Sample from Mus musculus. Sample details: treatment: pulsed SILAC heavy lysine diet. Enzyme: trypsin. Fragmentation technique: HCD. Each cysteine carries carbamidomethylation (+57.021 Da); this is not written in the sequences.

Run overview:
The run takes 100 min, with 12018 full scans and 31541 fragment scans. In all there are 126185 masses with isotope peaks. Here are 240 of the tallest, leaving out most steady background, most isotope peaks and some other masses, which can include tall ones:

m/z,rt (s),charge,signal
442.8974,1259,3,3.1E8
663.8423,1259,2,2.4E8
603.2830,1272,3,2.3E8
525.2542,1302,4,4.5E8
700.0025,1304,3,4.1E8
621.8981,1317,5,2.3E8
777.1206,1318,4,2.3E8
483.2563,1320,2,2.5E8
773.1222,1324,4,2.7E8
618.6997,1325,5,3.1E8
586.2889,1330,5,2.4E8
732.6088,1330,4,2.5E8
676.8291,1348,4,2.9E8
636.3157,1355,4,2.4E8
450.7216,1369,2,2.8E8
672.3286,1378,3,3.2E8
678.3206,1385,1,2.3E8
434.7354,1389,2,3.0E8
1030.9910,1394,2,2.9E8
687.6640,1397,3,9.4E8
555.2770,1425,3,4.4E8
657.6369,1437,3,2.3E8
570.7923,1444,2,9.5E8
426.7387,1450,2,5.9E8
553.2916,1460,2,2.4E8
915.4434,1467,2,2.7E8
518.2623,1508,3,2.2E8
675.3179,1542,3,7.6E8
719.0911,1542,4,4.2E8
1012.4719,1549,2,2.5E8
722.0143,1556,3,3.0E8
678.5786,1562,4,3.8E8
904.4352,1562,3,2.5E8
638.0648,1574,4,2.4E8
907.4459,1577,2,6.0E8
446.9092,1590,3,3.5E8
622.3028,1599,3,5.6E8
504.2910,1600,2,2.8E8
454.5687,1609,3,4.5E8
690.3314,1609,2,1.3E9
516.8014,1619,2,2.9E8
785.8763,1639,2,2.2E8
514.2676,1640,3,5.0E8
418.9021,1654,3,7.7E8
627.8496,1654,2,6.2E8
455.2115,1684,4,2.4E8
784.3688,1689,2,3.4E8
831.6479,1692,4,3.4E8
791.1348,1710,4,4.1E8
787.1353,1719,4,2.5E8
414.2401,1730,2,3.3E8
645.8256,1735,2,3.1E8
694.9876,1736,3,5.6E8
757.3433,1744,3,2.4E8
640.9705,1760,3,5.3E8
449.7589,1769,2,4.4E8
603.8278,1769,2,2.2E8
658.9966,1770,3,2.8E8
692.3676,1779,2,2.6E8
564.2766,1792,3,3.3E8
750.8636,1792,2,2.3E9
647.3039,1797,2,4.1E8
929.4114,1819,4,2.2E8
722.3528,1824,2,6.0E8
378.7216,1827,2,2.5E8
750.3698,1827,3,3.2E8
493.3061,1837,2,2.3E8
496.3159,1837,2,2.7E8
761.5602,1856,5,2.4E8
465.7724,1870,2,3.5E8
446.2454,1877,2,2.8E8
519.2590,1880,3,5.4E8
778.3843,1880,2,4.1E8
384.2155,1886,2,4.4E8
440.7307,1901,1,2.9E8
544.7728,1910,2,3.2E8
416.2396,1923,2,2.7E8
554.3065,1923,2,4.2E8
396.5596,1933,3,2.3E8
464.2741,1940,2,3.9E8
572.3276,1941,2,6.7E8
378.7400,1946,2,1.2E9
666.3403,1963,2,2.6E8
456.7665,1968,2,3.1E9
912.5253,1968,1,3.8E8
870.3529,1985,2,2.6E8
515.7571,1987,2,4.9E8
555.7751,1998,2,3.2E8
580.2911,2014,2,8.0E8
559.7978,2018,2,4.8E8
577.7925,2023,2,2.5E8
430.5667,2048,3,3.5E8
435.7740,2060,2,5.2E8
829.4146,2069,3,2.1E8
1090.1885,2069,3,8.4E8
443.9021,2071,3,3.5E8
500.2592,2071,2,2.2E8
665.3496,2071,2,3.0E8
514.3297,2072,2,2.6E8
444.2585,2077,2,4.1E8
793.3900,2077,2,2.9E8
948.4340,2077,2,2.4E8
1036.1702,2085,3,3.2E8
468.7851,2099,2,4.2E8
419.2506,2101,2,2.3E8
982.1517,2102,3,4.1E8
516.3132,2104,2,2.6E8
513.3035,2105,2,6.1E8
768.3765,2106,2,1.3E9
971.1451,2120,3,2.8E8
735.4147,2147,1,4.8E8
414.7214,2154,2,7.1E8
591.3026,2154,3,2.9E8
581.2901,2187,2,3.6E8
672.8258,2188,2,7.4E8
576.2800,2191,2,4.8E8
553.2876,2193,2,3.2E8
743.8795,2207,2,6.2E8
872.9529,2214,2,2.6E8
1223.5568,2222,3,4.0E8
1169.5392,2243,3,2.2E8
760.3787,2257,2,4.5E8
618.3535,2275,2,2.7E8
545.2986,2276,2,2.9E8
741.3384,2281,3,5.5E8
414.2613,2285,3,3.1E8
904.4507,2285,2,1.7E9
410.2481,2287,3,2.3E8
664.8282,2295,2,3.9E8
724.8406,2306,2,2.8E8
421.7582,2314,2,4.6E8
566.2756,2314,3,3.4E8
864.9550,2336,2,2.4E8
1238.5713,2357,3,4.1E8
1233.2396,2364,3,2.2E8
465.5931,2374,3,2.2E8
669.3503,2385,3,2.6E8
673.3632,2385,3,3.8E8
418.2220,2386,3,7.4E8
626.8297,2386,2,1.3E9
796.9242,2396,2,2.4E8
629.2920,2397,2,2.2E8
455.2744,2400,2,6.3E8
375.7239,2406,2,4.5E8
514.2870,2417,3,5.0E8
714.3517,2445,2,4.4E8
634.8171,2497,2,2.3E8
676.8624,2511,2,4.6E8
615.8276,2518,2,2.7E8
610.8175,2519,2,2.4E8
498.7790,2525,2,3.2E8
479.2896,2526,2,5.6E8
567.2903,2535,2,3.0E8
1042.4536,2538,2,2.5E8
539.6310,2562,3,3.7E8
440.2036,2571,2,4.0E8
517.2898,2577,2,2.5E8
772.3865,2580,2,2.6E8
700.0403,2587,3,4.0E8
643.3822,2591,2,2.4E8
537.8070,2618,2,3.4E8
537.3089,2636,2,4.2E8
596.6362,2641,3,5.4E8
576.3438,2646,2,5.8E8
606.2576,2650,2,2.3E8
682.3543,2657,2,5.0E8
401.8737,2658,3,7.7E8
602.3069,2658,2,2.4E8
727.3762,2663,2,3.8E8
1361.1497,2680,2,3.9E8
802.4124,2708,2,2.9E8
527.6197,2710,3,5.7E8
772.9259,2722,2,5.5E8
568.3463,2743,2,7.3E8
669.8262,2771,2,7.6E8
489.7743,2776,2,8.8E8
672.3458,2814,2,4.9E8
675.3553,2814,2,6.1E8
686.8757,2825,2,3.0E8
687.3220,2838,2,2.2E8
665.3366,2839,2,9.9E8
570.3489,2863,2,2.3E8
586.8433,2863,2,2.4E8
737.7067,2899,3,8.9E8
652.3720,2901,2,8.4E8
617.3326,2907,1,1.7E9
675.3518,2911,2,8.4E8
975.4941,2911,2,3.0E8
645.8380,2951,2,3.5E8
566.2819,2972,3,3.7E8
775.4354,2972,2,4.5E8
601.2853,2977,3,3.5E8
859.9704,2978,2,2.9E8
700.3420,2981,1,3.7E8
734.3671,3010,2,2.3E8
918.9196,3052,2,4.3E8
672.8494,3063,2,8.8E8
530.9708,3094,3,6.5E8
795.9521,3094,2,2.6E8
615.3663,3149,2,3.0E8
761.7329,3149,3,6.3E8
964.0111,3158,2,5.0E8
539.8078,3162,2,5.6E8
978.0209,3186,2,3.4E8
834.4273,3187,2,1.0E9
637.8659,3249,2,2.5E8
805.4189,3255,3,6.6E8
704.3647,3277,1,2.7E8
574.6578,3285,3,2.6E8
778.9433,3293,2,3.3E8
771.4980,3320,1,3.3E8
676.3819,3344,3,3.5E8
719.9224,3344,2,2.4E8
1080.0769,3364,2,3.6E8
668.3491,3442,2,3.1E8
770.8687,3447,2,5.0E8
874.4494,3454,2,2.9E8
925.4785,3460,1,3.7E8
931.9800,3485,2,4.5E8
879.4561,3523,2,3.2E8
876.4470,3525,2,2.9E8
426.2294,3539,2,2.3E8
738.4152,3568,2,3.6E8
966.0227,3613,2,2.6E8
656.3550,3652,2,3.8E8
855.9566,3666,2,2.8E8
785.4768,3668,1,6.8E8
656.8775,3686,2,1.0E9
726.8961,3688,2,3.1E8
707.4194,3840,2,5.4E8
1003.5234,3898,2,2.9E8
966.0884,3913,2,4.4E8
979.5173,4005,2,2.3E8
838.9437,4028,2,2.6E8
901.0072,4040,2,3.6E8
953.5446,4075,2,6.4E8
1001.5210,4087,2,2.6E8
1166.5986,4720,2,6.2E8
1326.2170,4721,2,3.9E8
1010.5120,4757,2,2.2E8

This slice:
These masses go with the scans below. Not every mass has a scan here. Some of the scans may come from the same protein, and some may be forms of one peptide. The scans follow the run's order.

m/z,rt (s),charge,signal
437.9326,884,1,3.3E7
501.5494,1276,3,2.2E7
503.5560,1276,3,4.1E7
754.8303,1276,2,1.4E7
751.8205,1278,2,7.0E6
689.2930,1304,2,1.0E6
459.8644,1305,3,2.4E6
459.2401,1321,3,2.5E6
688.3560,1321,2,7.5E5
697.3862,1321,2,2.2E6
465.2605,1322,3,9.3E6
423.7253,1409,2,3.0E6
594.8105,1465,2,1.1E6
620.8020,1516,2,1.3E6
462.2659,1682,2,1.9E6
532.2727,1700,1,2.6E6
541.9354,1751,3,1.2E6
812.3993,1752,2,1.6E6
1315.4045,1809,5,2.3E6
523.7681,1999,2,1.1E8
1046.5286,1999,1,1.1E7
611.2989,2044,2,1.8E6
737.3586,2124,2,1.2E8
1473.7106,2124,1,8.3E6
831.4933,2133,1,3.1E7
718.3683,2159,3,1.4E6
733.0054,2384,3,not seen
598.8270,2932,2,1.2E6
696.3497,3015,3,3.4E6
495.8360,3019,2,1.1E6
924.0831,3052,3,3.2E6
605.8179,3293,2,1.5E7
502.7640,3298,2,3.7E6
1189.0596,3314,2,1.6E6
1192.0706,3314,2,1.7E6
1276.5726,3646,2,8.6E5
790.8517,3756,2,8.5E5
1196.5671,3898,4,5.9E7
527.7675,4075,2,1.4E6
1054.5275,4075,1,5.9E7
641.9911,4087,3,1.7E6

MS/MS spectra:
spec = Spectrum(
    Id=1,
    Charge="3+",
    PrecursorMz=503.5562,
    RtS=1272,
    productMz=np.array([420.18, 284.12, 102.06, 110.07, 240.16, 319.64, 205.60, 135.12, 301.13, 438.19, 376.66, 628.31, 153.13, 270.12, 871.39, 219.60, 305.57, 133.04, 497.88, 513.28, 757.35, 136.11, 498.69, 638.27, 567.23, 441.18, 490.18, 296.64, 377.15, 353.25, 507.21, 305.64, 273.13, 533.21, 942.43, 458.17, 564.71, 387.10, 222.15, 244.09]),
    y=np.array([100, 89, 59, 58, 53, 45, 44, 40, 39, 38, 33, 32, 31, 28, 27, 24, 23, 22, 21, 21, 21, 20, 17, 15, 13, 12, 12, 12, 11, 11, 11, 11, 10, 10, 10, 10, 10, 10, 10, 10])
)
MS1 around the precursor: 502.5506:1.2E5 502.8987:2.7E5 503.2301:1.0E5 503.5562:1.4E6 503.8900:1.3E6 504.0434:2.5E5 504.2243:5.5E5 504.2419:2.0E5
Fragment annotation:
- y1, 153.13
- y2, 240.16
- y3, 353.25
- y4, 513.28
- y5, 628.31
- y6, 757.35
- y7, 871.39
- y8, 942.43
- b2, 301.13
- b3, 438.19
- b3^2, 219.60
- b4, 567.23
- b4^2, 284.12
- b5, 638.27
- b5^2, 319.64
- b6^2, 376.66
- b7^2, 441.18
- b8^2, 498.69
- y1-H2O, 135.12
- y1-NH3, 136.11
- y2-H2O, 222.15
- b3-H2O, 420.18
- b8-NH3^2, 490.18
- a2, 273.13
- parent-NH3^3, 497.88
- int NE, 244.09
- Imm-E, 102.06
- Imm-H, 110.07
- Imm-C(cam), 133.04
- b6^2 iso1, 377.15
Ranked matches:
* HYHEANEDCISK(+6), 99%

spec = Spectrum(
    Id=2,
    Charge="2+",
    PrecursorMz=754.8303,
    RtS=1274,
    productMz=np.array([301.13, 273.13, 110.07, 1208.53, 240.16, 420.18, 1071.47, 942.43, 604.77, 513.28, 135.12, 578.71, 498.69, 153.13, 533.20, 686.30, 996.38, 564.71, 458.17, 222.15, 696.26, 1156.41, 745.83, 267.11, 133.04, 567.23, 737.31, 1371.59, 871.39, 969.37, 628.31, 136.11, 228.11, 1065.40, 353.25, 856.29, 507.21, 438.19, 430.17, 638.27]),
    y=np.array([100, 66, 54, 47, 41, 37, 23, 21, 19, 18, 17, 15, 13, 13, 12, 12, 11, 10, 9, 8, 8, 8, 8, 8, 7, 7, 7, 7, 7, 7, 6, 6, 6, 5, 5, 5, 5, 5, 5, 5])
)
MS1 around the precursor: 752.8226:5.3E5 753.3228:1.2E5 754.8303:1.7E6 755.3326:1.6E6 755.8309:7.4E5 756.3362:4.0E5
Same neutral mass as scan 1, at another charge and at about the same time. Shared peaks include scan 1's b8^2, y1, y2, y3, y4, y5, y7 and y8.
Fragment annotation:
- y1, 153.13
- y2, 240.16
- y3, 353.25
- y4, 513.28
- y5, 628.31
- y7, 871.39
- y8, 942.43
- y9, 1071.47
- y10, 1208.53
- y10^2, 604.77
- y11, 1371.59
- y11^2, 686.30
- b2, 301.13
- b3, 438.19
- b4, 567.23
- b5, 638.27
- b8, 996.38
- b8^2, 498.69
- b9, 1156.41
- b9^2, 578.71
- y1-H2O, 135.12
- y1-NH3, 136.11
- y2-H2O, 222.15
- b3-H2O, 420.18
- a2, 273.13
- parent-H2O^2, 745.83
- int HE, 267.11
- int YHE, 430.17
- Imm-H, 110.07
- Imm-C(cam), 133.04
Ranked matches:
* HYHEANEDCISK(+6), 99%

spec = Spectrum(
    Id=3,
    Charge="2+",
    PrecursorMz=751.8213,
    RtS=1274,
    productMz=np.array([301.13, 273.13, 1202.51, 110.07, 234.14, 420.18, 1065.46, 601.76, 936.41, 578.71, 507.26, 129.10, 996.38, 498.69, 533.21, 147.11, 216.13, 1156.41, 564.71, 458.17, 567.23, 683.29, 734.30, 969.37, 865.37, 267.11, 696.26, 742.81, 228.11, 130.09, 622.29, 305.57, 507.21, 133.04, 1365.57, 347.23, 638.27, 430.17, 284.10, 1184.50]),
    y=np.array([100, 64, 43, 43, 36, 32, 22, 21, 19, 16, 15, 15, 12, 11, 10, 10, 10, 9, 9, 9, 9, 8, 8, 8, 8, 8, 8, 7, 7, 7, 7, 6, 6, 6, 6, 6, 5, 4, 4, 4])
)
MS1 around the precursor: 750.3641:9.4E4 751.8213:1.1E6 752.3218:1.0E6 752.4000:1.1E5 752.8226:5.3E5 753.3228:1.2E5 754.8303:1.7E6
Compared with scan 2, this peptide measures about 6.02 Da lighter. Shared peaks include scan 2's b2, b4, b5, b8, b8^2, b9 and b9^2. Shifted by that mass: that scan's y1 to 147.11, y2 to 234.14, y3 to 347.23, y4 to 507.26, y5 to 622.29.
Fragment annotation:
- y1, 147.11
- y2, 234.14
- y3, 347.23
- y4, 507.26
- y5, 622.29
- y7, 865.37
- y8, 936.41
- y9, 1065.46
- y10, 1202.51
- y10^2, 601.76
- y11, 1365.57
- y11^2, 683.29
- b2, 301.13
- b4, 567.23
- b5, 638.27
- b8, 996.38
- b8^2, 498.69
- b9, 1156.41
- b9^2, 578.71
- y1-H2O, 129.10
- y1-NH3, 130.09
- y2-H2O, 216.13
- y10-H2O, 1184.50
- b3-H2O, 420.18
- b6-H2O, 734.30
- a2, 273.13
- parent-H2O^2, 742.81
- int HE, 267.11
- int YHE, 430.17
- Imm-H, 110.07
- Imm-C(cam), 133.04
Ranked matches:
* HYHEANEDCISK, 99%

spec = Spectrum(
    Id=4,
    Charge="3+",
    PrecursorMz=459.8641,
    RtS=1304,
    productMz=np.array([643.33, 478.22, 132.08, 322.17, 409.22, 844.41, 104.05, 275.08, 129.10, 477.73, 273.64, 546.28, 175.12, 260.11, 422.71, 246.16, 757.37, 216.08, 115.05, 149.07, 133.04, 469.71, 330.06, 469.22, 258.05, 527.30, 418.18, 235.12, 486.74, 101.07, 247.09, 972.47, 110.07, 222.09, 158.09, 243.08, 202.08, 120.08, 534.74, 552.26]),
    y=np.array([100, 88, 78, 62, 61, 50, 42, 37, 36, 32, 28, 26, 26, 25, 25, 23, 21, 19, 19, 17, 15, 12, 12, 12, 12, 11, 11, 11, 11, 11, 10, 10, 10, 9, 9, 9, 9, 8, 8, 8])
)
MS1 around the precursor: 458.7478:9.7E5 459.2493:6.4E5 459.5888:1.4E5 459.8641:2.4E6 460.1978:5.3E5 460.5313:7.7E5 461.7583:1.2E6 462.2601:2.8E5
Fragment annotation:
- y1, 175.12
- y2, 246.16
- y3, 409.22
- y4, 546.28
- y4^2, 273.64
- y5, 643.33
- y5^2, 322.17
- y6, 757.37
- y7, 844.41
- y7^2, 422.71
- y8, 972.47
- y8^2, 486.74
- y9^2, 552.26
- b2, 275.08
- y1-NH3, 158.09
- y8-H2O^2, 477.73
- y8-NH3^2, 478.22
- b2-NH3, 258.05
- a2, 247.09
- int SN, 202.08
- int PH, 235.12
- int MQ, 260.11
- int PHYA, 469.22
- Imm-Q, 101.07
- Imm-M, 104.05
- Imm-H, 110.07
- Imm-C(cam), 133.04
Ranked matches:
* NCMQSNPHYAR, 99%

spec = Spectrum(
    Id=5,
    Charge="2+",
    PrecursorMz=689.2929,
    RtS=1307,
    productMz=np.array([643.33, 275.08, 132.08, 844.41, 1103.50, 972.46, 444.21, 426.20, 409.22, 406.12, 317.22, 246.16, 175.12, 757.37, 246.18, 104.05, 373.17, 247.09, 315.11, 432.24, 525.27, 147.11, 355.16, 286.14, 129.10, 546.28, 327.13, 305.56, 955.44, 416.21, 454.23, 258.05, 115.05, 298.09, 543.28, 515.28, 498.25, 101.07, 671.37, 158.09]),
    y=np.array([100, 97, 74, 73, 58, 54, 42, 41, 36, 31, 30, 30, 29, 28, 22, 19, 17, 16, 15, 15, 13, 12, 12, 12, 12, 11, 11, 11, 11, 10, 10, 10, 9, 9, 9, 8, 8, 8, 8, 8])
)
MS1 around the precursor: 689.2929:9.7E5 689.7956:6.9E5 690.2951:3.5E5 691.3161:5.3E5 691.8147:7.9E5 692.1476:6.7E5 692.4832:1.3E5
Same neutral mass as scan 4, at another charge and at about the same time. Shared peaks include that scan's y1, y2, y3, y4, y5, y6, y7 and y8.
Fragment annotation:
- y1, 175.12
- y2, 246.16
- y3, 409.22
- y4, 546.28
- y5, 643.33
- y6, 757.37
- y7, 844.41
- y8, 972.46
- y9, 1103.50
- b2, 275.08
- b3, 406.12
- y1-NH3, 158.09
- y8-NH3, 955.44
- b2-NH3, 258.05
- a2, 247.09
- Imm-Q, 101.07
- Imm-M, 104.05
Ranked matches:
* NCMQSNPHYAR, 99%

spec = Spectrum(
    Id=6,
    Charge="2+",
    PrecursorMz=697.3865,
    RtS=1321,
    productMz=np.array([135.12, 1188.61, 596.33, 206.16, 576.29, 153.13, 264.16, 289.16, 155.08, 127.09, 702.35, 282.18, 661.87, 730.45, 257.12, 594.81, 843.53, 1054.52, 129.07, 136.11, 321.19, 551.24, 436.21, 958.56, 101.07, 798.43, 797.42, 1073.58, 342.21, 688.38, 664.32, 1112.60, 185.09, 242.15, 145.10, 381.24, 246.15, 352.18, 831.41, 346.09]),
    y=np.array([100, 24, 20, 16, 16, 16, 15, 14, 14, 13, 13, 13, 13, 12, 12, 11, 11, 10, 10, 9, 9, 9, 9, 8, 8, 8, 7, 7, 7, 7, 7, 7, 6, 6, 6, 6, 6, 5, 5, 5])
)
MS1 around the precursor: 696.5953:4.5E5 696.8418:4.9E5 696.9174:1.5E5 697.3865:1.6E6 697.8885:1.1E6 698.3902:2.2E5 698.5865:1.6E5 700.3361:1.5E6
Fragment annotation:
- y1, 153.13
- y2, 282.18
- y3, 381.24
- y5, 596.33
- y6, 730.45
- y7, 843.53
- y8, 958.56
- y9, 1073.58
- y10, 1188.61
- y10^2, 594.81
- y11^2, 661.87
- b2, 206.16
- b3, 321.19
- b4, 436.21
- b5, 551.24
- b6, 664.32
- b7, 798.43
- b10, 1112.60
- y1-H2O, 135.12
- y1-NH3, 136.11
- y2-H2O, 264.16
- parent-H2O^2, 688.38
- int DDD, 346.09
- Imm-Q, 101.07
Ranked matches:
* AK(+6)DDDLK(+6)SQVEK(+6), 99%

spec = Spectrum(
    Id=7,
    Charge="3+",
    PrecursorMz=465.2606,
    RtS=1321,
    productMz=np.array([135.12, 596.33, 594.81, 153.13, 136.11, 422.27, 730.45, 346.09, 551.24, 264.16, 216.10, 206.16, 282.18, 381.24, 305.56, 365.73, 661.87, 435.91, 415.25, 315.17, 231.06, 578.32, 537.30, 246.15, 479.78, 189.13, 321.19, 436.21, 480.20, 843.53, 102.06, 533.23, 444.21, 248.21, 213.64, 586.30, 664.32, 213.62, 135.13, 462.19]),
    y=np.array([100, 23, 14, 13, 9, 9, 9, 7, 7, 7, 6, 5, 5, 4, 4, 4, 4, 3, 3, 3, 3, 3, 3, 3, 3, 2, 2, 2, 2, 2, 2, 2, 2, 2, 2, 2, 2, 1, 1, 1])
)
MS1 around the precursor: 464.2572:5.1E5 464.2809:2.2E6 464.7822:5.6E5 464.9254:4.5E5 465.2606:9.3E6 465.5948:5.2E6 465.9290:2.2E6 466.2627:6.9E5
The same neutral mass as scan 6, in a different charge state and at about the same time. The peaks in common include that scan's y1, y2, y3, y5, y6, y7, y10^2 and y11^2.
Fragment annotation:
- y1, 153.13
- y2, 282.18
- y3, 381.24
- y5, 596.33
- y6, 730.45
- y6^2, 365.73
- y7, 843.53
- y7^2, 422.27
- y8^2, 479.78
- y9^2, 537.30
- y10^2, 594.81
- y11^2, 661.87
- b2, 206.16
- b3, 321.19
- b4, 436.21
- b5, 551.24
- b6, 664.32
- y1-H2O, 135.12
- y1-NH3, 136.11
- y2-H2O, 264.16
- y5-H2O, 578.32
- y10-NH3^2, 586.30
- b2-NH3, 189.13
- b5-H2O, 533.23
- int SQ, 216.10
- int DD, 231.06
- int LK(+6), 248.21
- int SQV, 315.17
- int DDD, 346.09
- int SQVE, 444.21
- int K(+6)DDD, 480.20
- Imm-E, 102.06
Ranked matches:
* AK(+6)DDDLK(+6)SQVEK(+6), 99%

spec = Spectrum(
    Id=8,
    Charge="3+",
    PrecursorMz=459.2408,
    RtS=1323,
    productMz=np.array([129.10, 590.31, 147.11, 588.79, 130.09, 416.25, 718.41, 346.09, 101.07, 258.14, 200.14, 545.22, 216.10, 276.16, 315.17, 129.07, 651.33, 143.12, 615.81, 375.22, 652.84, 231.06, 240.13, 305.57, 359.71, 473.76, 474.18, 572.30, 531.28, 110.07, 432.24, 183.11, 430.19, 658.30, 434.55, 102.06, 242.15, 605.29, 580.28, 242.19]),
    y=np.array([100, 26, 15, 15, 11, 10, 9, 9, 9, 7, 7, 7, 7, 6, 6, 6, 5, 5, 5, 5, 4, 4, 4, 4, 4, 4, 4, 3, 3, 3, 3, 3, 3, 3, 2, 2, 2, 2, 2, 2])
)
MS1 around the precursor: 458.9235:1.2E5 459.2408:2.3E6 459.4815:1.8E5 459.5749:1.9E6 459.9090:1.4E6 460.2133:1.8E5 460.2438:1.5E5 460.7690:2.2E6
Fragment annotation:
- y1, 147.11
- y2, 276.16
- y3, 375.22
- y5, 590.31
- y6, 718.41
- y6^2, 359.71
- y7^2, 416.25
- y8^2, 473.76
- y9^2, 531.28
- y10^2, 588.79
- y11^2, 652.84
- b2, 200.14
- b3, 315.17
- b4, 430.19
- b5, 545.22
- b6, 658.30
- y1-H2O, 129.10
- y1-NH3, 130.09
- y2-H2O, 258.14
- y5-H2O, 572.30
- y10-NH3^2, 580.28
- b2-NH3, 183.11
- int SQ, 216.10
- int DD, 231.06
- int LK, 242.19
- int DDD, 346.09
- int KDDD, 474.18
- Imm-Q, 101.07
- Imm-E, 102.06
Ranked matches:
* AKDDDLKSQVEK, 99%

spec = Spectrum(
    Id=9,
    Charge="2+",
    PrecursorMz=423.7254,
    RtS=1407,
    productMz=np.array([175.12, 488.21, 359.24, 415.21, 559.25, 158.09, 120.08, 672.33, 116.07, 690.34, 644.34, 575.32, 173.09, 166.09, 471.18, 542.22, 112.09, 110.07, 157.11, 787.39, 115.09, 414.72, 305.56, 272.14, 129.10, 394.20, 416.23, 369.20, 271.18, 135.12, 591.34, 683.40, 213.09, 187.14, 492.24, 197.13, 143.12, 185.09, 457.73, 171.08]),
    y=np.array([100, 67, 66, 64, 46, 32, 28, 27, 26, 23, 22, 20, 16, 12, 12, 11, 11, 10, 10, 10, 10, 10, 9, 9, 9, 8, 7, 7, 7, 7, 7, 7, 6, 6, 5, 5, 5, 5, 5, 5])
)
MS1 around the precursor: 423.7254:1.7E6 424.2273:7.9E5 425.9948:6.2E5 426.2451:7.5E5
Fragment annotation:
- y1, 175.12
- y3, 359.24
- y6, 690.34
- b4, 488.21
- b5, 559.25
- b6, 672.33
- y1-H2O, 157.11
- y1-NH3, 158.09
- y2-NH3, 271.18
- b4-NH3, 471.18
- b5-NH3, 542.22
- a6, 644.34
- parent-H2O^2, 414.72
- parent-NH3^2, 415.21
- Imm-R-NH3, 112.09
Ranked matches:
* RSEDALR, 75%

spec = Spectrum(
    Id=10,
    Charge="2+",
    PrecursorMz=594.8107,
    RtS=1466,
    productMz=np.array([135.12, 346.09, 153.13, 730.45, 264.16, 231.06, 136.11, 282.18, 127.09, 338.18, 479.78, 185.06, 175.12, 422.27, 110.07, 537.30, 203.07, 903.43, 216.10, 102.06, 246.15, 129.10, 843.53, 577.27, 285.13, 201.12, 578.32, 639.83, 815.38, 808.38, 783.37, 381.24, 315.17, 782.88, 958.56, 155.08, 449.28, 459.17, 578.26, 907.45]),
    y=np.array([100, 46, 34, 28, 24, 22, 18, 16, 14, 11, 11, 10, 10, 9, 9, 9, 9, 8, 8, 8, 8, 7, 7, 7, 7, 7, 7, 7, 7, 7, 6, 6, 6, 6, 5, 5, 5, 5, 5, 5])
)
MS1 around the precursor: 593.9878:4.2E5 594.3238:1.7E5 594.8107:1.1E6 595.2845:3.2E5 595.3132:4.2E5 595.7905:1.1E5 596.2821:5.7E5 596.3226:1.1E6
Against scan 6, the neutral mass is about 205.15 Da lighter. Recurring here: that scan's y1, y2, y3, y6, y7 and y8. Shifted by that mass: scan 6's b4 to 231.06 (b2 here), b5 to 346.09 (b3 here), b6 to 459.17 (b4 here), b10 to 907.45 (b8 here).
Fragment annotation:
- y1, 153.13
- y2, 282.18
- y3, 381.24
- y6, 730.45
- y7, 843.53
- y7^2, 422.27
- y8, 958.56
- y8^2, 479.78
- y9^2, 537.30
- b2, 231.06
- b3, 346.09
- b4, 459.17
- b7, 808.38
- b8, 907.45
- y1-H2O, 135.12
- y1-NH3, 136.11
- y2-H2O, 264.16
- y5-H2O, 578.32
- a2, 203.07
- int SQ, 216.10
- int SQV, 315.17
- int K(+6)SQV, 449.28
- Imm-E, 102.06
Ranked matches:
* DDDLK(+6)SQVEK(+6), 99%

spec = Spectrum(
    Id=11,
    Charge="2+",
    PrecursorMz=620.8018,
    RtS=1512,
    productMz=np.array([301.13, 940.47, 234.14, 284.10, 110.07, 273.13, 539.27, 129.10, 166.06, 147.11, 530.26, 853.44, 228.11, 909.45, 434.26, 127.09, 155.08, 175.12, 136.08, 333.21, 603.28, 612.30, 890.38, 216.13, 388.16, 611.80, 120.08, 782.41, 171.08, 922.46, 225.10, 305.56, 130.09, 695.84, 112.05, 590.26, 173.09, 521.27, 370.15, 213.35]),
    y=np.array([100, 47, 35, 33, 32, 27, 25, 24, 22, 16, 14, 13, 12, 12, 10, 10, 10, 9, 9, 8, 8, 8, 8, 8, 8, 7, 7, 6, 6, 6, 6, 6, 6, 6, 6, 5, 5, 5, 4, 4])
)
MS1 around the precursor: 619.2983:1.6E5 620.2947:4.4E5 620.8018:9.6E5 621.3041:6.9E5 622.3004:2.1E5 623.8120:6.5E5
Fragment annotation:
- y1, 147.11
- y2, 234.14
- y3, 333.21
- y4, 434.26
- y7, 782.41
- y8, 853.44
- y9, 940.47
- y10^2, 539.27
- b2, 301.13
- b3, 388.16
- y1-H2O, 129.10
- y1-NH3, 130.09
- y2-H2O, 216.13
- y9-H2O, 922.46
- y10-H2O^2, 530.26
- b3-H2O, 370.15
- b8-H2O, 890.38
- a2, 273.13
- parent-H2O^2, 611.80
- int HS, 225.10
- Imm-H, 110.07
- Imm-F, 120.08
- Imm-Y, 136.08
- parent-H2O^2 iso1, 612.30
Ranked matches:
* YHSANSFTVSK, 99%

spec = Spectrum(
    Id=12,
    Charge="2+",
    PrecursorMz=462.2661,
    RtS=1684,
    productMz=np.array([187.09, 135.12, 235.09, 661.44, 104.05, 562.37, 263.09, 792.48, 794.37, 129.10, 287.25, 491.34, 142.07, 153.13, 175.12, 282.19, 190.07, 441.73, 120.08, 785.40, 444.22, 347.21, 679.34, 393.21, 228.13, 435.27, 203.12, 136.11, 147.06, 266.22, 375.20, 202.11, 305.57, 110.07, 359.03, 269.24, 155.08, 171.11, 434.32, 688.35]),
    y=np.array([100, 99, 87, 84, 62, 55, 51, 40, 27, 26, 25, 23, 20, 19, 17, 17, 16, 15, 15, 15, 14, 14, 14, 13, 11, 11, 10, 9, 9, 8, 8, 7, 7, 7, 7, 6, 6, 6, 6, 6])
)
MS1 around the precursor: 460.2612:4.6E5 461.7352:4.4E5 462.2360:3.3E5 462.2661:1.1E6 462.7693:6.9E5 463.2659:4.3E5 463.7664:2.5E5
Fragment annotation:
- y1, 153.13
- y2, 287.25
- y3, 434.32
- y4, 491.34
- y5, 562.37
- y6, 661.44
- y7, 792.48
- b2, 263.09
- y1-H2O, 135.12
- y1-NH3, 136.11
- y2-H2O, 269.24
- a2, 235.09
- int VA, 171.11
- int VAG, 228.13
- int FK(+6), 282.19
- int VAGF, 375.20
- Imm-M, 104.05
- Imm-F, 120.08
Ranked matches:
* MMVAGFK(+6)K(+6), 99%

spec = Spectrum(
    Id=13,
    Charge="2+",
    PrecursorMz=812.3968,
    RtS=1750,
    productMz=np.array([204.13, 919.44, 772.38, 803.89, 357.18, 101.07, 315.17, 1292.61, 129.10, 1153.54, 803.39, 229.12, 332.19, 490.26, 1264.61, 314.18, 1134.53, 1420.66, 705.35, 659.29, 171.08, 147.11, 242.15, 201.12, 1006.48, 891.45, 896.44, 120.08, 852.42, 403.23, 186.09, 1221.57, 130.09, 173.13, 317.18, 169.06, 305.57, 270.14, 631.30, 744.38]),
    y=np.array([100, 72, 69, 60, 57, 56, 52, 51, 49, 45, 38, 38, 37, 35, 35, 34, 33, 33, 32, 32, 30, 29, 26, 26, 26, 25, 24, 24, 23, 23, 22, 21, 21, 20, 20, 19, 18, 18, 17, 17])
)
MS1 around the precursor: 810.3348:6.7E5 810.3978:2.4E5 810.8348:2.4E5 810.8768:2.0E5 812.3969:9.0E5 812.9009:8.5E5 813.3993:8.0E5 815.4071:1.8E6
Fragment annotation:
- y1, 147.11
- y2, 204.13
- y3, 332.19
- y4, 403.23
- y5, 490.26
- y7, 705.35
- y8, 852.42
- b5, 659.29
- b6, 772.38
- b7, 919.44
- b8, 1006.48
- b9, 1134.53
- b10, 1221.57
- b11, 1292.61
- b12, 1420.66
- y1-H2O, 129.10
- y1-NH3, 130.09
- y3-H2O, 314.18
- y3-NH3, 315.17
- a5, 631.30
- a6, 744.38
- a7, 891.45
- a11, 1264.61
- parent-H2O^2, 803.39
- parent-NH3^2, 803.89
- int QG, 186.09
- Imm-Q, 101.07
- Imm-F, 120.08
Ranked matches:
* RENCVLFSQSAQGK, 99%

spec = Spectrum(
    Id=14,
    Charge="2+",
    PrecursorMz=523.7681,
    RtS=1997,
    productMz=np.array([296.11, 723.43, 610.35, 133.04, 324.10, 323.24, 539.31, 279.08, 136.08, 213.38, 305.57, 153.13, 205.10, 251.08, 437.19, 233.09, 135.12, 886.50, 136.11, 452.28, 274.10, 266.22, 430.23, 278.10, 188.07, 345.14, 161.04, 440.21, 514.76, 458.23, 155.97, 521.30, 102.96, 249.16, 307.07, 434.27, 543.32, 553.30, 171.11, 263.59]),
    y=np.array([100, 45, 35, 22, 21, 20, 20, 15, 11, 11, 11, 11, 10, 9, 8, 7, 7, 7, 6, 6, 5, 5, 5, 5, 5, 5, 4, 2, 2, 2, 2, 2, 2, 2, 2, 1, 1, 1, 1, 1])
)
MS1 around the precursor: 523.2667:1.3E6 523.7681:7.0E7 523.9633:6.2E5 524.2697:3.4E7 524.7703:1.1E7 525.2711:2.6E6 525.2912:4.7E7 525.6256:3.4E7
Fragment annotation:
- y1, 153.13
- y2, 266.22
- y3, 323.24
- y4, 452.28
- y5, 539.31
- y6, 610.35
- y7, 723.43
- y8, 886.50
- b2, 324.10
- b3, 437.19
- y1-H2O, 135.12
- y1-NH3, 136.11
- y4-H2O, 434.27
- y5-H2O, 521.30
- a1, 133.04
- a2, 296.11
- parent-H2O^2, 514.76
- int GL, 171.11
- int SEG, 274.10
- int ASEG, 345.14
- Imm-Y, 136.08
Ranked matches:
* CYLASEGLK(+6), 99%

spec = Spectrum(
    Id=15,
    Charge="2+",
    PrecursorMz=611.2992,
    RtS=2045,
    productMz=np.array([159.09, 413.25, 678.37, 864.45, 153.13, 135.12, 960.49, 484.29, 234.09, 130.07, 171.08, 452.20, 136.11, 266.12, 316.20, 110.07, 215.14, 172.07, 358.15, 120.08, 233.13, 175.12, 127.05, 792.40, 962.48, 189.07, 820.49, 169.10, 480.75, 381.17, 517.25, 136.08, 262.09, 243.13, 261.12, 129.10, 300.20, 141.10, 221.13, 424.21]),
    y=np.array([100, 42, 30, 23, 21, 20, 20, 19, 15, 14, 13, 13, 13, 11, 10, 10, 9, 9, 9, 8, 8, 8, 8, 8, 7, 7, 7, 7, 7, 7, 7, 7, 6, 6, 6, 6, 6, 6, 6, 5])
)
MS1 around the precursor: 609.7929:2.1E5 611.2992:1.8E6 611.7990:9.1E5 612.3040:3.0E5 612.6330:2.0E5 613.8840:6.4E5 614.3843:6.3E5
Fragment annotation:
- y1, 153.13
- y2, 316.20
- y3, 413.25
- y4, 484.29
- y6, 678.37
- y7, 864.45
- b2, 172.07
- b3, 358.15
- y1-H2O, 135.12
- y1-NH3, 136.11
- y7-NH3^2, 424.21
- y8-NH3^2, 517.25
- int AP-CO, 141.10
- int AP, 169.10
- int PY-CO, 233.13
- int PY, 261.12
- int GHA, 266.12
- int WGH, 381.17
- int WGHA, 452.20
- Imm-H, 110.07
- Imm-Y, 136.08
- Imm-W, 159.09
Ranked matches:
* GNWWGHAPYK(+6), 99%

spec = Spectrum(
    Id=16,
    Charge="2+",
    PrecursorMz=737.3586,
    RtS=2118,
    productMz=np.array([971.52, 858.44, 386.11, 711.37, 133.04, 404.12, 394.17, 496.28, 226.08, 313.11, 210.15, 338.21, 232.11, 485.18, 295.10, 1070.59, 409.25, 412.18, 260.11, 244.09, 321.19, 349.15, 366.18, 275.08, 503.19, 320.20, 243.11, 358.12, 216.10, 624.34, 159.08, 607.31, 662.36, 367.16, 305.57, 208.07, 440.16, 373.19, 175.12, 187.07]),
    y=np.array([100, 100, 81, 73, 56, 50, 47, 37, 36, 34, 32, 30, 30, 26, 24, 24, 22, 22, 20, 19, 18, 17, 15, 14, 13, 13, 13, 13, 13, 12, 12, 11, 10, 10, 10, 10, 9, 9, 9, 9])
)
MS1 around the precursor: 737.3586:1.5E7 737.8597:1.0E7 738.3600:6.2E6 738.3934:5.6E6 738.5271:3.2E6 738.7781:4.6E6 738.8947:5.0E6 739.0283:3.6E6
Fragment annotation:
- y2, 210.15
- y3, 338.21
- y4, 409.25
- y5, 496.28
- y6, 624.34
- y7, 711.37
- y8, 858.44
- y9, 971.52
- y10, 1070.59
- b2, 244.09
- b3, 404.12
- b4, 503.19
- y3-H2O, 320.20
- y3-NH3, 321.19
- y6-NH3, 607.31
- b2-H2O, 226.08
- b3-H2O, 386.11
- b4-H2O, 485.18
- a2, 216.10
- int SA, 159.08
- int CV-CO, 232.11
- int CV, 260.11
- int NC, 275.08
- int CVL, 373.19
- Imm-C(cam), 133.04
Ranked matches:
* ENCVLFSQSAQGK(+6), 99%

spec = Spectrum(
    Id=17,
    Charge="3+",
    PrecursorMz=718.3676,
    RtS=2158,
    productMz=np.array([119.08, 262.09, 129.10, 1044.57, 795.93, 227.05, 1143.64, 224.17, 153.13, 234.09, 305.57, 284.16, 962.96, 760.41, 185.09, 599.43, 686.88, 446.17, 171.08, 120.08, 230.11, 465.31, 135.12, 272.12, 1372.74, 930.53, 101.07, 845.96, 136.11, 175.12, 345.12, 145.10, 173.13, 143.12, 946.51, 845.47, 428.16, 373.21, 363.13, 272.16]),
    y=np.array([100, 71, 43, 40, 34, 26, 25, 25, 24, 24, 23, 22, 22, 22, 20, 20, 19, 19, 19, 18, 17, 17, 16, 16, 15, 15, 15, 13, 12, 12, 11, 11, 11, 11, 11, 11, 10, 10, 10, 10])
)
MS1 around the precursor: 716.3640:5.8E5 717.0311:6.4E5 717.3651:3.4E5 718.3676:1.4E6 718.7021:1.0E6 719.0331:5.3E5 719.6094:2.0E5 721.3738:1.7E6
Fragment annotation:
- y1, 153.13
- y2, 224.17
- y5, 465.31
- y6, 599.43
- y9, 930.53
- y10, 1044.57
- y11, 1143.64
- y13, 1372.74
- y13^2, 686.88
- y14^2, 760.41
- y15^2, 795.93
- y16^2, 845.47
- y18^2, 946.51
- b2, 262.09
- b3, 363.13
- y1-H2O, 135.12
- y1-NH3, 136.11
- b3-H2O, 345.12
- b4-H2O, 446.17
- a2, 234.09
- int TQ, 230.11
- int TVA, 272.16
- int TTVA, 373.21
- Imm-Q, 101.07
- Imm-F, 120.08
- y16^2 iso1, 845.96
Ranked matches:
* TCTTVAFTQVNSEDK(+6)GALAK(+6), 99%

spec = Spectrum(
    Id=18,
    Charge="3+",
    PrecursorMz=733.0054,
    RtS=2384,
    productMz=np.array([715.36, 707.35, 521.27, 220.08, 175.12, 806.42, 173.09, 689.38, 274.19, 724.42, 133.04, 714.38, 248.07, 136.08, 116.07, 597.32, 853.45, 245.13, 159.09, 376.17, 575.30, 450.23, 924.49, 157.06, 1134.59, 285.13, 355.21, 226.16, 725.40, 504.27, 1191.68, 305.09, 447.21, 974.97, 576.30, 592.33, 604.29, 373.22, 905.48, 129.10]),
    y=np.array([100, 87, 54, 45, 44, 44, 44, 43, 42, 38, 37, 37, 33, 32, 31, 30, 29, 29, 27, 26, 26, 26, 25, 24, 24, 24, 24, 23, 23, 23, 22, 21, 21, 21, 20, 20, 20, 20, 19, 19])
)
Fragment annotation:
- y1, 175.12
- y4, 450.23
- y5, 521.27
- y6, 707.35
- y7, 806.42
- y8, 905.48
- y10, 1134.59
- y17^2, 974.97
- b2, 248.07
- b3, 305.09
- a1, 133.04
- a2, 220.08
- int AT, 173.09
- Imm-Y, 136.08
- Imm-W, 159.09
Ranked matches:
* CSGPVCTHYTQVVWATSSR picked at isotope +1, 99%

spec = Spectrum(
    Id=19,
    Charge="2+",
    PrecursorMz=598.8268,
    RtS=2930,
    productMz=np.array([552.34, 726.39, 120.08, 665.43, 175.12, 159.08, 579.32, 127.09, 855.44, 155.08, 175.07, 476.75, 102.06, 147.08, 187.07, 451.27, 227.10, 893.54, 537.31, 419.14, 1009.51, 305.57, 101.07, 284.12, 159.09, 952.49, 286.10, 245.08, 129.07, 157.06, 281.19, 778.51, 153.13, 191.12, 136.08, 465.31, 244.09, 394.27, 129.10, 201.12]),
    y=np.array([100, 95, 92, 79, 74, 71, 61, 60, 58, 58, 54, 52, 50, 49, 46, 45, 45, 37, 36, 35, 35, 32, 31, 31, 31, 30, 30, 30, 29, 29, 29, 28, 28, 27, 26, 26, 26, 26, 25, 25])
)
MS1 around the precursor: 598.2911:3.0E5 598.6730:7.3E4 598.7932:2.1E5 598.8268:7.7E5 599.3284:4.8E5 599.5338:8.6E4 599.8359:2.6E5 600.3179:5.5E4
Fragment annotation:
- y1, 153.13
- y2, 281.19
- y3, 394.27
- y4, 465.31
- y5, 552.34
- y6, 665.43
- y7, 778.51
- y8, 893.54
- b2, 175.07
- b4, 419.14
- b2-H2O, 157.06
- b3-H2O, 286.10
- a2, 147.08
- Imm-Q, 101.07
- Imm-E, 102.06
Ranked matches:
* SSEDLLSALQK(+6), 99%

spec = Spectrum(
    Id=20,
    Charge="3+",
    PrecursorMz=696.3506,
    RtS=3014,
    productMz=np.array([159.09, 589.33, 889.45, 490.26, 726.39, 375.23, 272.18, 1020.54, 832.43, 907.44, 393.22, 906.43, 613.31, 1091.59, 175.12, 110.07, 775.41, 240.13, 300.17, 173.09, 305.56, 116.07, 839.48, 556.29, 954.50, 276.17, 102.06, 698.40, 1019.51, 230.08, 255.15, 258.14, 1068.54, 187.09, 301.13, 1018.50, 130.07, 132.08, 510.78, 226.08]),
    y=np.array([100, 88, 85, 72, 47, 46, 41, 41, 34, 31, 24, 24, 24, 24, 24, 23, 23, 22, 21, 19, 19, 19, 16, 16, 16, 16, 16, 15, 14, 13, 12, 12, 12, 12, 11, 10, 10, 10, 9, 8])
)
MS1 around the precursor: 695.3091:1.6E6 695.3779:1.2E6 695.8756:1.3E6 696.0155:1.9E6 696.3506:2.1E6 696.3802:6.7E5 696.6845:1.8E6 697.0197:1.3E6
Fragment annotation:
- y1, 175.12
- y2, 276.17
- y3, 375.23
- y4, 490.26
- y5, 589.33
- y6, 775.41
- y7, 832.43
- y8, 889.45
- y9, 1018.50
- b4, 393.22
- b5, 556.29
- b6, 613.31
- b7, 726.39
- b8, 839.48
- b9, 954.50
- b10, 1068.54
- y16-NH3^2, 907.44
- a7, 698.40
- int DN, 230.08
- int HY, 301.13
- Imm-E, 102.06
- Imm-H, 110.07
- Imm-W, 159.09
- y9 iso1, 1019.51
Ranked matches:
* AAIHYGIIDNEGGWVDVTR picked at isotope +1, 99%

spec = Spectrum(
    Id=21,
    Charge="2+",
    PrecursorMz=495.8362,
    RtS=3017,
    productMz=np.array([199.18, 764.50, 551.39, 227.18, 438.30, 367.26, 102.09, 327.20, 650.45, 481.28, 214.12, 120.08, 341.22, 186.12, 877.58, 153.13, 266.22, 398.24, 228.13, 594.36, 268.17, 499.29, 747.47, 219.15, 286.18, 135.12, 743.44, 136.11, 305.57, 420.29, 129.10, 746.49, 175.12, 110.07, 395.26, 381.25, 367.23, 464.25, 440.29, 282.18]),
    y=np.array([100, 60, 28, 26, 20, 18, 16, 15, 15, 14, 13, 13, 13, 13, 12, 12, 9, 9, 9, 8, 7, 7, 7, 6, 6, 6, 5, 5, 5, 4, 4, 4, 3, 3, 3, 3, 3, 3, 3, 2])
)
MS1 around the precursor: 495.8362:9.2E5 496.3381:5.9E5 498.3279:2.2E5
Fragment annotation:
- y1, 153.13
- y2, 266.22
- y3, 367.26
- y4, 438.30
- y5, 551.39
- y6, 650.45
- y7, 764.50
- y8, 877.58
- b2, 227.18
- b3, 341.22
- b4, 440.29
- y1-H2O, 135.12
- y1-NH3, 136.11
- y4-H2O, 420.29
- y7-H2O, 746.49
- y7-NH3, 747.47
- a2, 199.18
- int NV-CO, 186.12
- int NV, 214.12
- int LN, 228.13
- int LAT-H2O, 268.17
- int LAT, 286.18
- int LNV, 327.20
- int NVLA, 398.24
Ranked matches:
* LLNVLATIK(+6), 99%

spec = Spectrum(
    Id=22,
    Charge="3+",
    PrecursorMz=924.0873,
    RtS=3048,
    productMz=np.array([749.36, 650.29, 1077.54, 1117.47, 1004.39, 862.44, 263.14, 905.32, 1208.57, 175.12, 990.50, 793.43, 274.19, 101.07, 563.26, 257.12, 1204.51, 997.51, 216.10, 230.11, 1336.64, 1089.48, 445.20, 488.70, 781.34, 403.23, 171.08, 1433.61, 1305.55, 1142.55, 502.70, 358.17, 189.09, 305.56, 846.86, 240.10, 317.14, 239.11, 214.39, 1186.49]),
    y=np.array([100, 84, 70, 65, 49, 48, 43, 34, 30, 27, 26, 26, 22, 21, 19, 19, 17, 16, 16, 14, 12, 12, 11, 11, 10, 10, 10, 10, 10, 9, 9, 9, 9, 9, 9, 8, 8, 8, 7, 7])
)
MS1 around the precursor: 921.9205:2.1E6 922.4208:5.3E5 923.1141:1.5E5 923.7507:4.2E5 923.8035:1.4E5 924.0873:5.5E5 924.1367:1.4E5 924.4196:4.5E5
Fragment annotation:
- y1, 175.12
- y2, 274.19
- y3, 403.23
- y4, 563.26
- y5, 650.29
- y6, 749.36
- y7, 862.44
- y8, 990.50
- y9, 1077.54
- y10, 1208.57
- y11, 1336.64
- b8, 905.32
- b9, 1004.39
- b9^2, 502.70
- b10, 1117.47
- b11, 1204.51
- b12, 1305.55
- b13, 1433.61
- b14^2, 781.34
- b15^2, 846.86
- b11-H2O, 1186.49
- a10, 1089.48
- int ST-H2O, 171.08
- int ST, 189.09
- int SQ, 216.10
- int TQ, 230.11
- int QQ, 257.12
- int STQ, 317.14
- int TQQ, 358.17
- int STQQ, 445.20
- Imm-Q, 101.07
Ranked matches:
* SDDSDRNDVISTQQMSQIVSCEVR picked at isotope +1, 99%

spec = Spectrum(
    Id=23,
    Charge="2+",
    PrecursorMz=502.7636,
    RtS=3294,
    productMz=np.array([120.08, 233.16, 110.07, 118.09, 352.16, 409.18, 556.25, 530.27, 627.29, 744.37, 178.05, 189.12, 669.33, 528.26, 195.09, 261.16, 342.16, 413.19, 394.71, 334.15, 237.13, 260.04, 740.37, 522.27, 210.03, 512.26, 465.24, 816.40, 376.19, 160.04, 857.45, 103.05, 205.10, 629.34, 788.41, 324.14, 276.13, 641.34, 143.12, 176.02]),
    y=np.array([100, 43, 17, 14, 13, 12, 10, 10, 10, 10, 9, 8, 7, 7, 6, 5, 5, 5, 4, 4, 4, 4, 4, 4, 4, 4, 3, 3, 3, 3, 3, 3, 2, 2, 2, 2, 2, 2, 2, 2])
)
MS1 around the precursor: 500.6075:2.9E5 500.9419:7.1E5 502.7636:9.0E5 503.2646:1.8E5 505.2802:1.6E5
Fragment annotation:
- y1, 118.09
- y2, 189.12
- y5, 530.27
- y6, 629.34
- y7, 744.37
- y8, 857.45
- b2, 261.16
- b3, 376.19
- b6, 669.33
- b7, 816.40
- a2, 233.16
- a6, 641.34
- a7, 788.41
- int HG, 195.09
- int GF, 205.10
- int VH, 237.13
- int GFA, 276.13
- int HGF, 342.16
- int DVH, 352.16
- int DVHG, 409.18
- int HGFA, 413.19
- int LDVH, 465.24
- Imm-H, 110.07
- Imm-F, 120.08
Ranked matches:
* FLDVHGFAV, 99%

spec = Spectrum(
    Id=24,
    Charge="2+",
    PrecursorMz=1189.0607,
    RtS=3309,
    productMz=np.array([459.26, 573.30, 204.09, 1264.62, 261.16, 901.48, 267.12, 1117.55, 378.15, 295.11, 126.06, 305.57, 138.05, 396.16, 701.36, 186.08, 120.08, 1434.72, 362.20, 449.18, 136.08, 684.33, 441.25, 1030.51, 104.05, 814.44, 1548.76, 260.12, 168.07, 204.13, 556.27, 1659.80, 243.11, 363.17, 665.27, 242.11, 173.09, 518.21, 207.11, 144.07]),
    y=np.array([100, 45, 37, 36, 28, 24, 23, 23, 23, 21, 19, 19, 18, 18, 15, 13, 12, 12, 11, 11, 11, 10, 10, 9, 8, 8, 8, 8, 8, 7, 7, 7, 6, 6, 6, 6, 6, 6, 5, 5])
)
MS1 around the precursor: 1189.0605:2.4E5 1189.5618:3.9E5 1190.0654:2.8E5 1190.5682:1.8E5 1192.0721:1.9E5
Fragment annotation:
- y2, 204.13
- y3, 261.16
- y4, 362.20
- y5, 459.26
- y6, 573.30
- y7, 701.36
- y8, 814.44
- y9, 901.48
- y10, 1030.51
- y11, 1117.55
- y12, 1264.62
- y14, 1434.72
- y15, 1548.76
- b2, 295.11
- b3, 396.16
- y5-H2O, 441.25
- y6-NH3, 556.27
- y7-NH3, 684.33
- b3-H2O, 378.15
- b4-H2O, 449.18
- a2, 267.12
- int TA, 173.09
- int TAS-H2O, 242.11
- int QN, 243.11
- int TAS, 260.12
- int SFQ, 363.17
- Imm-M, 104.05
- Imm-F, 120.08
- Imm-Y, 136.08
Ranked matches:
* MYTASFQNGIFSESLQNPTGGK, 99%

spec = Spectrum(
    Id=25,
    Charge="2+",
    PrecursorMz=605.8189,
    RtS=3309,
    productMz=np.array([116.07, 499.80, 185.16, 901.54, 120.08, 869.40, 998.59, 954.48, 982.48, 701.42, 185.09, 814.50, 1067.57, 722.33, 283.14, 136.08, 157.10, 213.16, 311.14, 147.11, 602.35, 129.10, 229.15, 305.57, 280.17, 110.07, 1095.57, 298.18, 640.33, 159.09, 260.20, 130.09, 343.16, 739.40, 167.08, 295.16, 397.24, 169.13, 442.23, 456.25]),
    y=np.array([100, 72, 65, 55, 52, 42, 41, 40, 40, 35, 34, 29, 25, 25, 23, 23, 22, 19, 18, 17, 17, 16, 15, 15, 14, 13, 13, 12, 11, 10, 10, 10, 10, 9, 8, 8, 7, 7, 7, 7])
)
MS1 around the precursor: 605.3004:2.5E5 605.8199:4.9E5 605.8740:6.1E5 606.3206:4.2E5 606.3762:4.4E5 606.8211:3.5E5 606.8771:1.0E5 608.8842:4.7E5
Fragment annotation:
- y1, 116.07
- y2, 229.15
- b5, 722.33
- b6, 869.40
- b7, 982.48
- b8, 1095.57
- a7, 954.48
- a8, 1067.57
- Imm-F, 120.08
- Imm-Y, 136.08
Ranked matches:
* RYICEFIIP, 99%

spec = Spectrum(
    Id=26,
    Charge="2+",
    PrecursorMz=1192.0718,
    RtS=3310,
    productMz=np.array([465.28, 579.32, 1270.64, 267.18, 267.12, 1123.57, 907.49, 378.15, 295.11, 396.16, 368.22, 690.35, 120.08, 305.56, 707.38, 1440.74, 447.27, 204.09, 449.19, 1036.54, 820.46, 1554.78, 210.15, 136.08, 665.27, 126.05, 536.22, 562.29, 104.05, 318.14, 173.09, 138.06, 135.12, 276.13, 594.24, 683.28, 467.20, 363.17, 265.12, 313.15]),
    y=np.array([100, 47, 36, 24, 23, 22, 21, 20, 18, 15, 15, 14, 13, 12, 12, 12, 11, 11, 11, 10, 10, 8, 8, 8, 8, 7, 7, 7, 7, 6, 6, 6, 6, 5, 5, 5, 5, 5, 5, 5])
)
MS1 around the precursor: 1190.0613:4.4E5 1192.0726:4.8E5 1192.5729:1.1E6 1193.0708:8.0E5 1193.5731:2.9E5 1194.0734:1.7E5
Against scan 24, the neutral mass is about 6.02 Da heavier. Shared peaks include that scan's b2 and b3. Shifted by that mass: that scan's y2 to 210.15, y3 to 267.18, y4 to 368.22, y5 to 465.28, y6 to 579.32.
Fragment annotation:
- y2, 210.15
- y3, 267.18
- y4, 368.22
- y5, 465.28
- y6, 579.32
- y7, 707.38
- y8, 820.46
- y9, 907.49
- y10, 1036.54
- y11, 1123.57
- y12, 1270.64
- y14, 1440.74
- y15, 1554.78
- b2, 295.11
- b3, 396.16
- b4, 467.20
- y1-H2O, 135.12
- y5-H2O, 447.27
- y7-NH3, 690.35
- b3-H2O, 378.15
- b4-H2O, 449.19
- b5-H2O, 536.22
- b6-H2O, 683.28
- a2, 267.12
- int TA, 173.09
- int YT, 265.12
- int FQ, 276.13
- int NPT, 313.15
- int SFQ, 363.17
- Imm-M, 104.05
- Imm-F, 120.08
- Imm-Y, 136.08
Ranked matches:
* MYTASFQNGIFSESLQNPTGGK(+6), 99%

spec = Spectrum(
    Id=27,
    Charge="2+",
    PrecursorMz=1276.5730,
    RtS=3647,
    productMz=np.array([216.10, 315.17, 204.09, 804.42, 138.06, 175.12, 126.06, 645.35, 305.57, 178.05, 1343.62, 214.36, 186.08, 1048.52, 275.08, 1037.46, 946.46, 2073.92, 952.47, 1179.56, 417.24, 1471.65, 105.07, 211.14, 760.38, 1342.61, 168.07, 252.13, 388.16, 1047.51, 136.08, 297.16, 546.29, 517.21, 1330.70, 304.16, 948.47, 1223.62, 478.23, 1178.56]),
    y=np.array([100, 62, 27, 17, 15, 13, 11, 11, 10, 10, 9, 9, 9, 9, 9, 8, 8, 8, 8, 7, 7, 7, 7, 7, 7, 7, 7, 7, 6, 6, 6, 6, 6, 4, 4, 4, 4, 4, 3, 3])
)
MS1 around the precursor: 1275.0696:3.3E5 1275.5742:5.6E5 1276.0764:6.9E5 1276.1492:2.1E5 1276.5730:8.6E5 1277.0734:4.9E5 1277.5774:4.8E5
Fragment annotation:
- y1, 175.12
- y2, 304.16
- y3, 417.24
- y4, 546.29
- y5, 645.35
- y6, 760.38
- y7, 946.46
- y8, 1047.51
- y9, 1178.56
- b2, 216.10
- b3, 315.17
- b4, 478.23
- b3-H2O, 297.16
- Imm-Y, 136.08
- y8 iso1, 1048.52
- y9 iso1, 1179.56
Ranked matches:
* SQVYPTASNMEYMTWDVELER picked at isotope +3, 98%

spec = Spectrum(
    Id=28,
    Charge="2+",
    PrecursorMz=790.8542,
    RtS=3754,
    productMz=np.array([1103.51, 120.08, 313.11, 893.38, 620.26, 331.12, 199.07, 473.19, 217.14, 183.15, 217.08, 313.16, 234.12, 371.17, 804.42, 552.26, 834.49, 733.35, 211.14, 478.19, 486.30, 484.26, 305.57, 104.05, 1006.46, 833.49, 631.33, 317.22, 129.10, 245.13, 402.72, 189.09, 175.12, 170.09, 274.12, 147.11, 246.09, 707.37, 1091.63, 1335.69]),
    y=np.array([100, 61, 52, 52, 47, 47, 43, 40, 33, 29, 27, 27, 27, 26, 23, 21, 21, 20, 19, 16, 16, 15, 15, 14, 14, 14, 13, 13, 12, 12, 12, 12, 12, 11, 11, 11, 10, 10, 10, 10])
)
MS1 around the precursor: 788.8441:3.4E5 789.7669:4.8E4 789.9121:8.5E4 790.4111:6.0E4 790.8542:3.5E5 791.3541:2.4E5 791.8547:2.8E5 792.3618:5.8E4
Fragment annotation:
- y2, 313.16
- y3, 473.19
- y4, 620.26
- y5, 733.35
- y6, 893.38
- y7, 1006.46
- y8, 1103.51
- y8^2, 552.26
- b2, 217.08
- b3, 331.12
- b4, 478.19
- b2-H2O, 199.07
- b3-H2O, 313.11
- a2, 189.09
- int PI-CO, 183.15
- int PI, 211.14
- int FP-CO, 217.14
- int FP, 245.13
- int IC, 274.12
- int PIC, 371.17
- int PICI, 484.26
- int PICIF, 631.33
- Imm-F, 120.08
Ranked matches:
* DTNFPICIFCCK(+6), 99%

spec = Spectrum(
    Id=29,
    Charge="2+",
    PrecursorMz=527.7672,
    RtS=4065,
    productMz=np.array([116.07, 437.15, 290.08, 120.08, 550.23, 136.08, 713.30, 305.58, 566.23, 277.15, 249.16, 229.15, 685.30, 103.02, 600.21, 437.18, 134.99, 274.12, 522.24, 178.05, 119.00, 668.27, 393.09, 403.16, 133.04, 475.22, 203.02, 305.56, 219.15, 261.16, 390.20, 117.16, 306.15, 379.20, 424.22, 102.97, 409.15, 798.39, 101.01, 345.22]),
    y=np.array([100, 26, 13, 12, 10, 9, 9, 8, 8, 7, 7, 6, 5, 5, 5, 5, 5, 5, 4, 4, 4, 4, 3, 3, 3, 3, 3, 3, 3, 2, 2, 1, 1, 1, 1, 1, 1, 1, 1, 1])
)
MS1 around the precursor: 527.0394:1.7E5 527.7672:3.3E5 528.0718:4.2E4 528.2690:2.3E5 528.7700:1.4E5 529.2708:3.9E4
Compared with scan 25, this peptide measures about 156.10 Da lighter. Recurring here: scan 25's y1 and y2. Moved by the same mass: scan 25's b5 to 566.23 (b4 here), b6 to 713.30 (b5 here).
Fragment annotation:
- y1, 116.07
- y2, 229.15
- b2, 277.15
- b3, 437.18
- b4, 566.23
- b5, 713.30
- a2, 249.16
- a5, 685.30
- int FI, 261.16
- int IC, 274.12
- int CE, 290.08
- int EFI, 390.20
- int ICE, 403.16
- int CEF, 437.15
- int ICEF, 550.23
- Imm-F, 120.08
- Imm-C(cam), 133.04
- Imm-Y, 136.08
Ranked matches:
* YICEFIIP, 99%

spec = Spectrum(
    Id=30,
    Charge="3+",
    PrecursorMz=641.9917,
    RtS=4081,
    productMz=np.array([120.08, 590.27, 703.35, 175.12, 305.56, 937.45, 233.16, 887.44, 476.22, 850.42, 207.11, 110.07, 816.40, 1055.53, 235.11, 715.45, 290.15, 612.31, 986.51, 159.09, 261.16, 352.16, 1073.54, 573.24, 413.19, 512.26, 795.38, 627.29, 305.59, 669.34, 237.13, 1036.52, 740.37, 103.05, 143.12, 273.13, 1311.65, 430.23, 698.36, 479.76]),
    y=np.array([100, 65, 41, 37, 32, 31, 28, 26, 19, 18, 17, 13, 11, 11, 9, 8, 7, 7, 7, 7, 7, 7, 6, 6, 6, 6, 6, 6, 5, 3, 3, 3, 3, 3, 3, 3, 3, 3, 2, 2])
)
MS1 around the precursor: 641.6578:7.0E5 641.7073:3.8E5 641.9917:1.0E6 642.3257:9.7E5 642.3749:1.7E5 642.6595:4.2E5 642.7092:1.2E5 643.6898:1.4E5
Fragment annotation:
- y1, 175.12
- y2, 290.15
- y3, 476.22
- y4, 590.27
- y5, 703.35
- y6, 850.42
- y7, 937.45
- y8, 1036.52
- y11, 1311.65
- b2, 261.16
- b5, 612.31
- b6, 669.34
- b7, 816.40
- b8, 887.44
- b9, 986.51
- b10, 1073.54
- y4-NH3, 573.24
- b10-H2O, 1055.53
- a2, 233.16
- int SF-CO, 207.11
- int SF, 235.11
- int VH, 237.13
- int DVH, 352.16
- int HGFA, 413.19
- Imm-H, 110.07
- Imm-F, 120.08
- Imm-W, 159.09
Ranked matches:
* FLDVHGFAVSFLNWDR picked at isotope +1, 99%

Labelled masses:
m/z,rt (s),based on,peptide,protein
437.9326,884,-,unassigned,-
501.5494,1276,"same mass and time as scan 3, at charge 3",HYHEANEDCISK,Clec3a
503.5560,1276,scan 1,HYHEANEDCISK(+6),Clec3a
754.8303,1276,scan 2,HYHEANEDCISK(+6),Clec3a
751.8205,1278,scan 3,HYHEANEDCISK,Clec3a
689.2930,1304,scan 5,NCMQSNPHYAR,Crispld1
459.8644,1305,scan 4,NCMQSNPHYAR,Crispld1
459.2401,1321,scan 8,AKDDDLKSQVEK,Clec3a
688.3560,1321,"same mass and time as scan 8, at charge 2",AKDDDLKSQVEK,Clec3a
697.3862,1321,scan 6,AK(+6)DDDLK(+6)SQVEK(+6),Clec3a
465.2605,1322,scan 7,AK(+6)DDDLK(+6)SQVEK(+6),Clec3a
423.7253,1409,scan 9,RSEDALR (uncertain),-
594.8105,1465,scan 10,DDDLK(+6)SQVEK(+6),Clec3a
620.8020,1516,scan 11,YHSANSFTVSK,Crispld1
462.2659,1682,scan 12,MMVAGFK(+6)K(+6),Hnrnpu
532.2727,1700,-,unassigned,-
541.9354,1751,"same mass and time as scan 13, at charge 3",RENCVLFSQSAQGK,Clec3a
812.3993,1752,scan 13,RENCVLFSQSAQGK,Clec3a
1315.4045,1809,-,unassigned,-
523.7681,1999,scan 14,CYLASEGLK(+6),Clec3a
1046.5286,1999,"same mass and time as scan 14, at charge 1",CYLASEGLK(+6),Clec3a
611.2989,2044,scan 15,GNWWGHAPYK(+6),Crispld1
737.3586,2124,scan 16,ENCVLFSQSAQGK(+6),Clec3a
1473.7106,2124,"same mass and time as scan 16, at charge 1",ENCVLFSQSAQGK(+6),Clec3a
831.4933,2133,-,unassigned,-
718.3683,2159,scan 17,TCTTVAFTQVNSEDK(+6)GALAK(+6),Rpl7a
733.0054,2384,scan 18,CSGPVCTHYTQVVWATSSR picked at isotope +1,Crispld1
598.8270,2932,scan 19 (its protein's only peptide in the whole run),SSEDLLSALQK(+6),Myo6 (rests on one peptide)
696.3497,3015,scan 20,AAIHYGIIDNEGGWVDVTR picked at isotope +1,Crispld1
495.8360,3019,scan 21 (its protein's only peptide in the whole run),LLNVLATIK(+6),Fam20b (rests on one peptide)
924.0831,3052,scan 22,SDDSDRNDVISTQQMSQIVSCEVR picked at isotope +1,Crispld1
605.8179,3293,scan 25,RYICEFIIP,Clec3a
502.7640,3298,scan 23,FLDVHGFAV,Clec3a
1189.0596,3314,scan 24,MYTASFQNGIFSESLQNPTGGK,Crispld1
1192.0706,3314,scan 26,MYTASFQNGIFSESLQNPTGGK(+6),Crispld1
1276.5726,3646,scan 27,SQVYPTASNMEYMTWDVELER picked at isotope +3,Crispld1
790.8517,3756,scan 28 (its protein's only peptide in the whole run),DTNFPICIFCCK(+6),Hamp (rests on one peptide)
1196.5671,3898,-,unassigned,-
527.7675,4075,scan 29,YICEFIIP,Clec3a
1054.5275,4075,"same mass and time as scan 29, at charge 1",YICEFIIP,Clec3a
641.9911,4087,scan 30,FLDVHGFAVSFLNWDR picked at isotope +1,Clec3a

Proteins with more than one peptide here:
- Scans 1, 2, 3, 6, 7, 8, 10, 13, 14, 16, 23, 25, 29 and 30: 10 peptides of C-type lectin domain family 3 member A (Clec3a, Q9EPW4). These scans cover residues 39-50, 78-98, 141-156, 164-177 and 188-196 of its 196 residues.
- Scans 4, 5, 11, 15, 18, 20, 22, 24, 26 and 27: 8 peptides of Cysteine-rich secretory protein LCCL domain-containing 1 (Crispld1, Q8CGD2). These scans cover residues 74-94, 160-178, 210-219, 275-298, 339-357, 378-388, 421-431 and 471-492 of its 500 residues.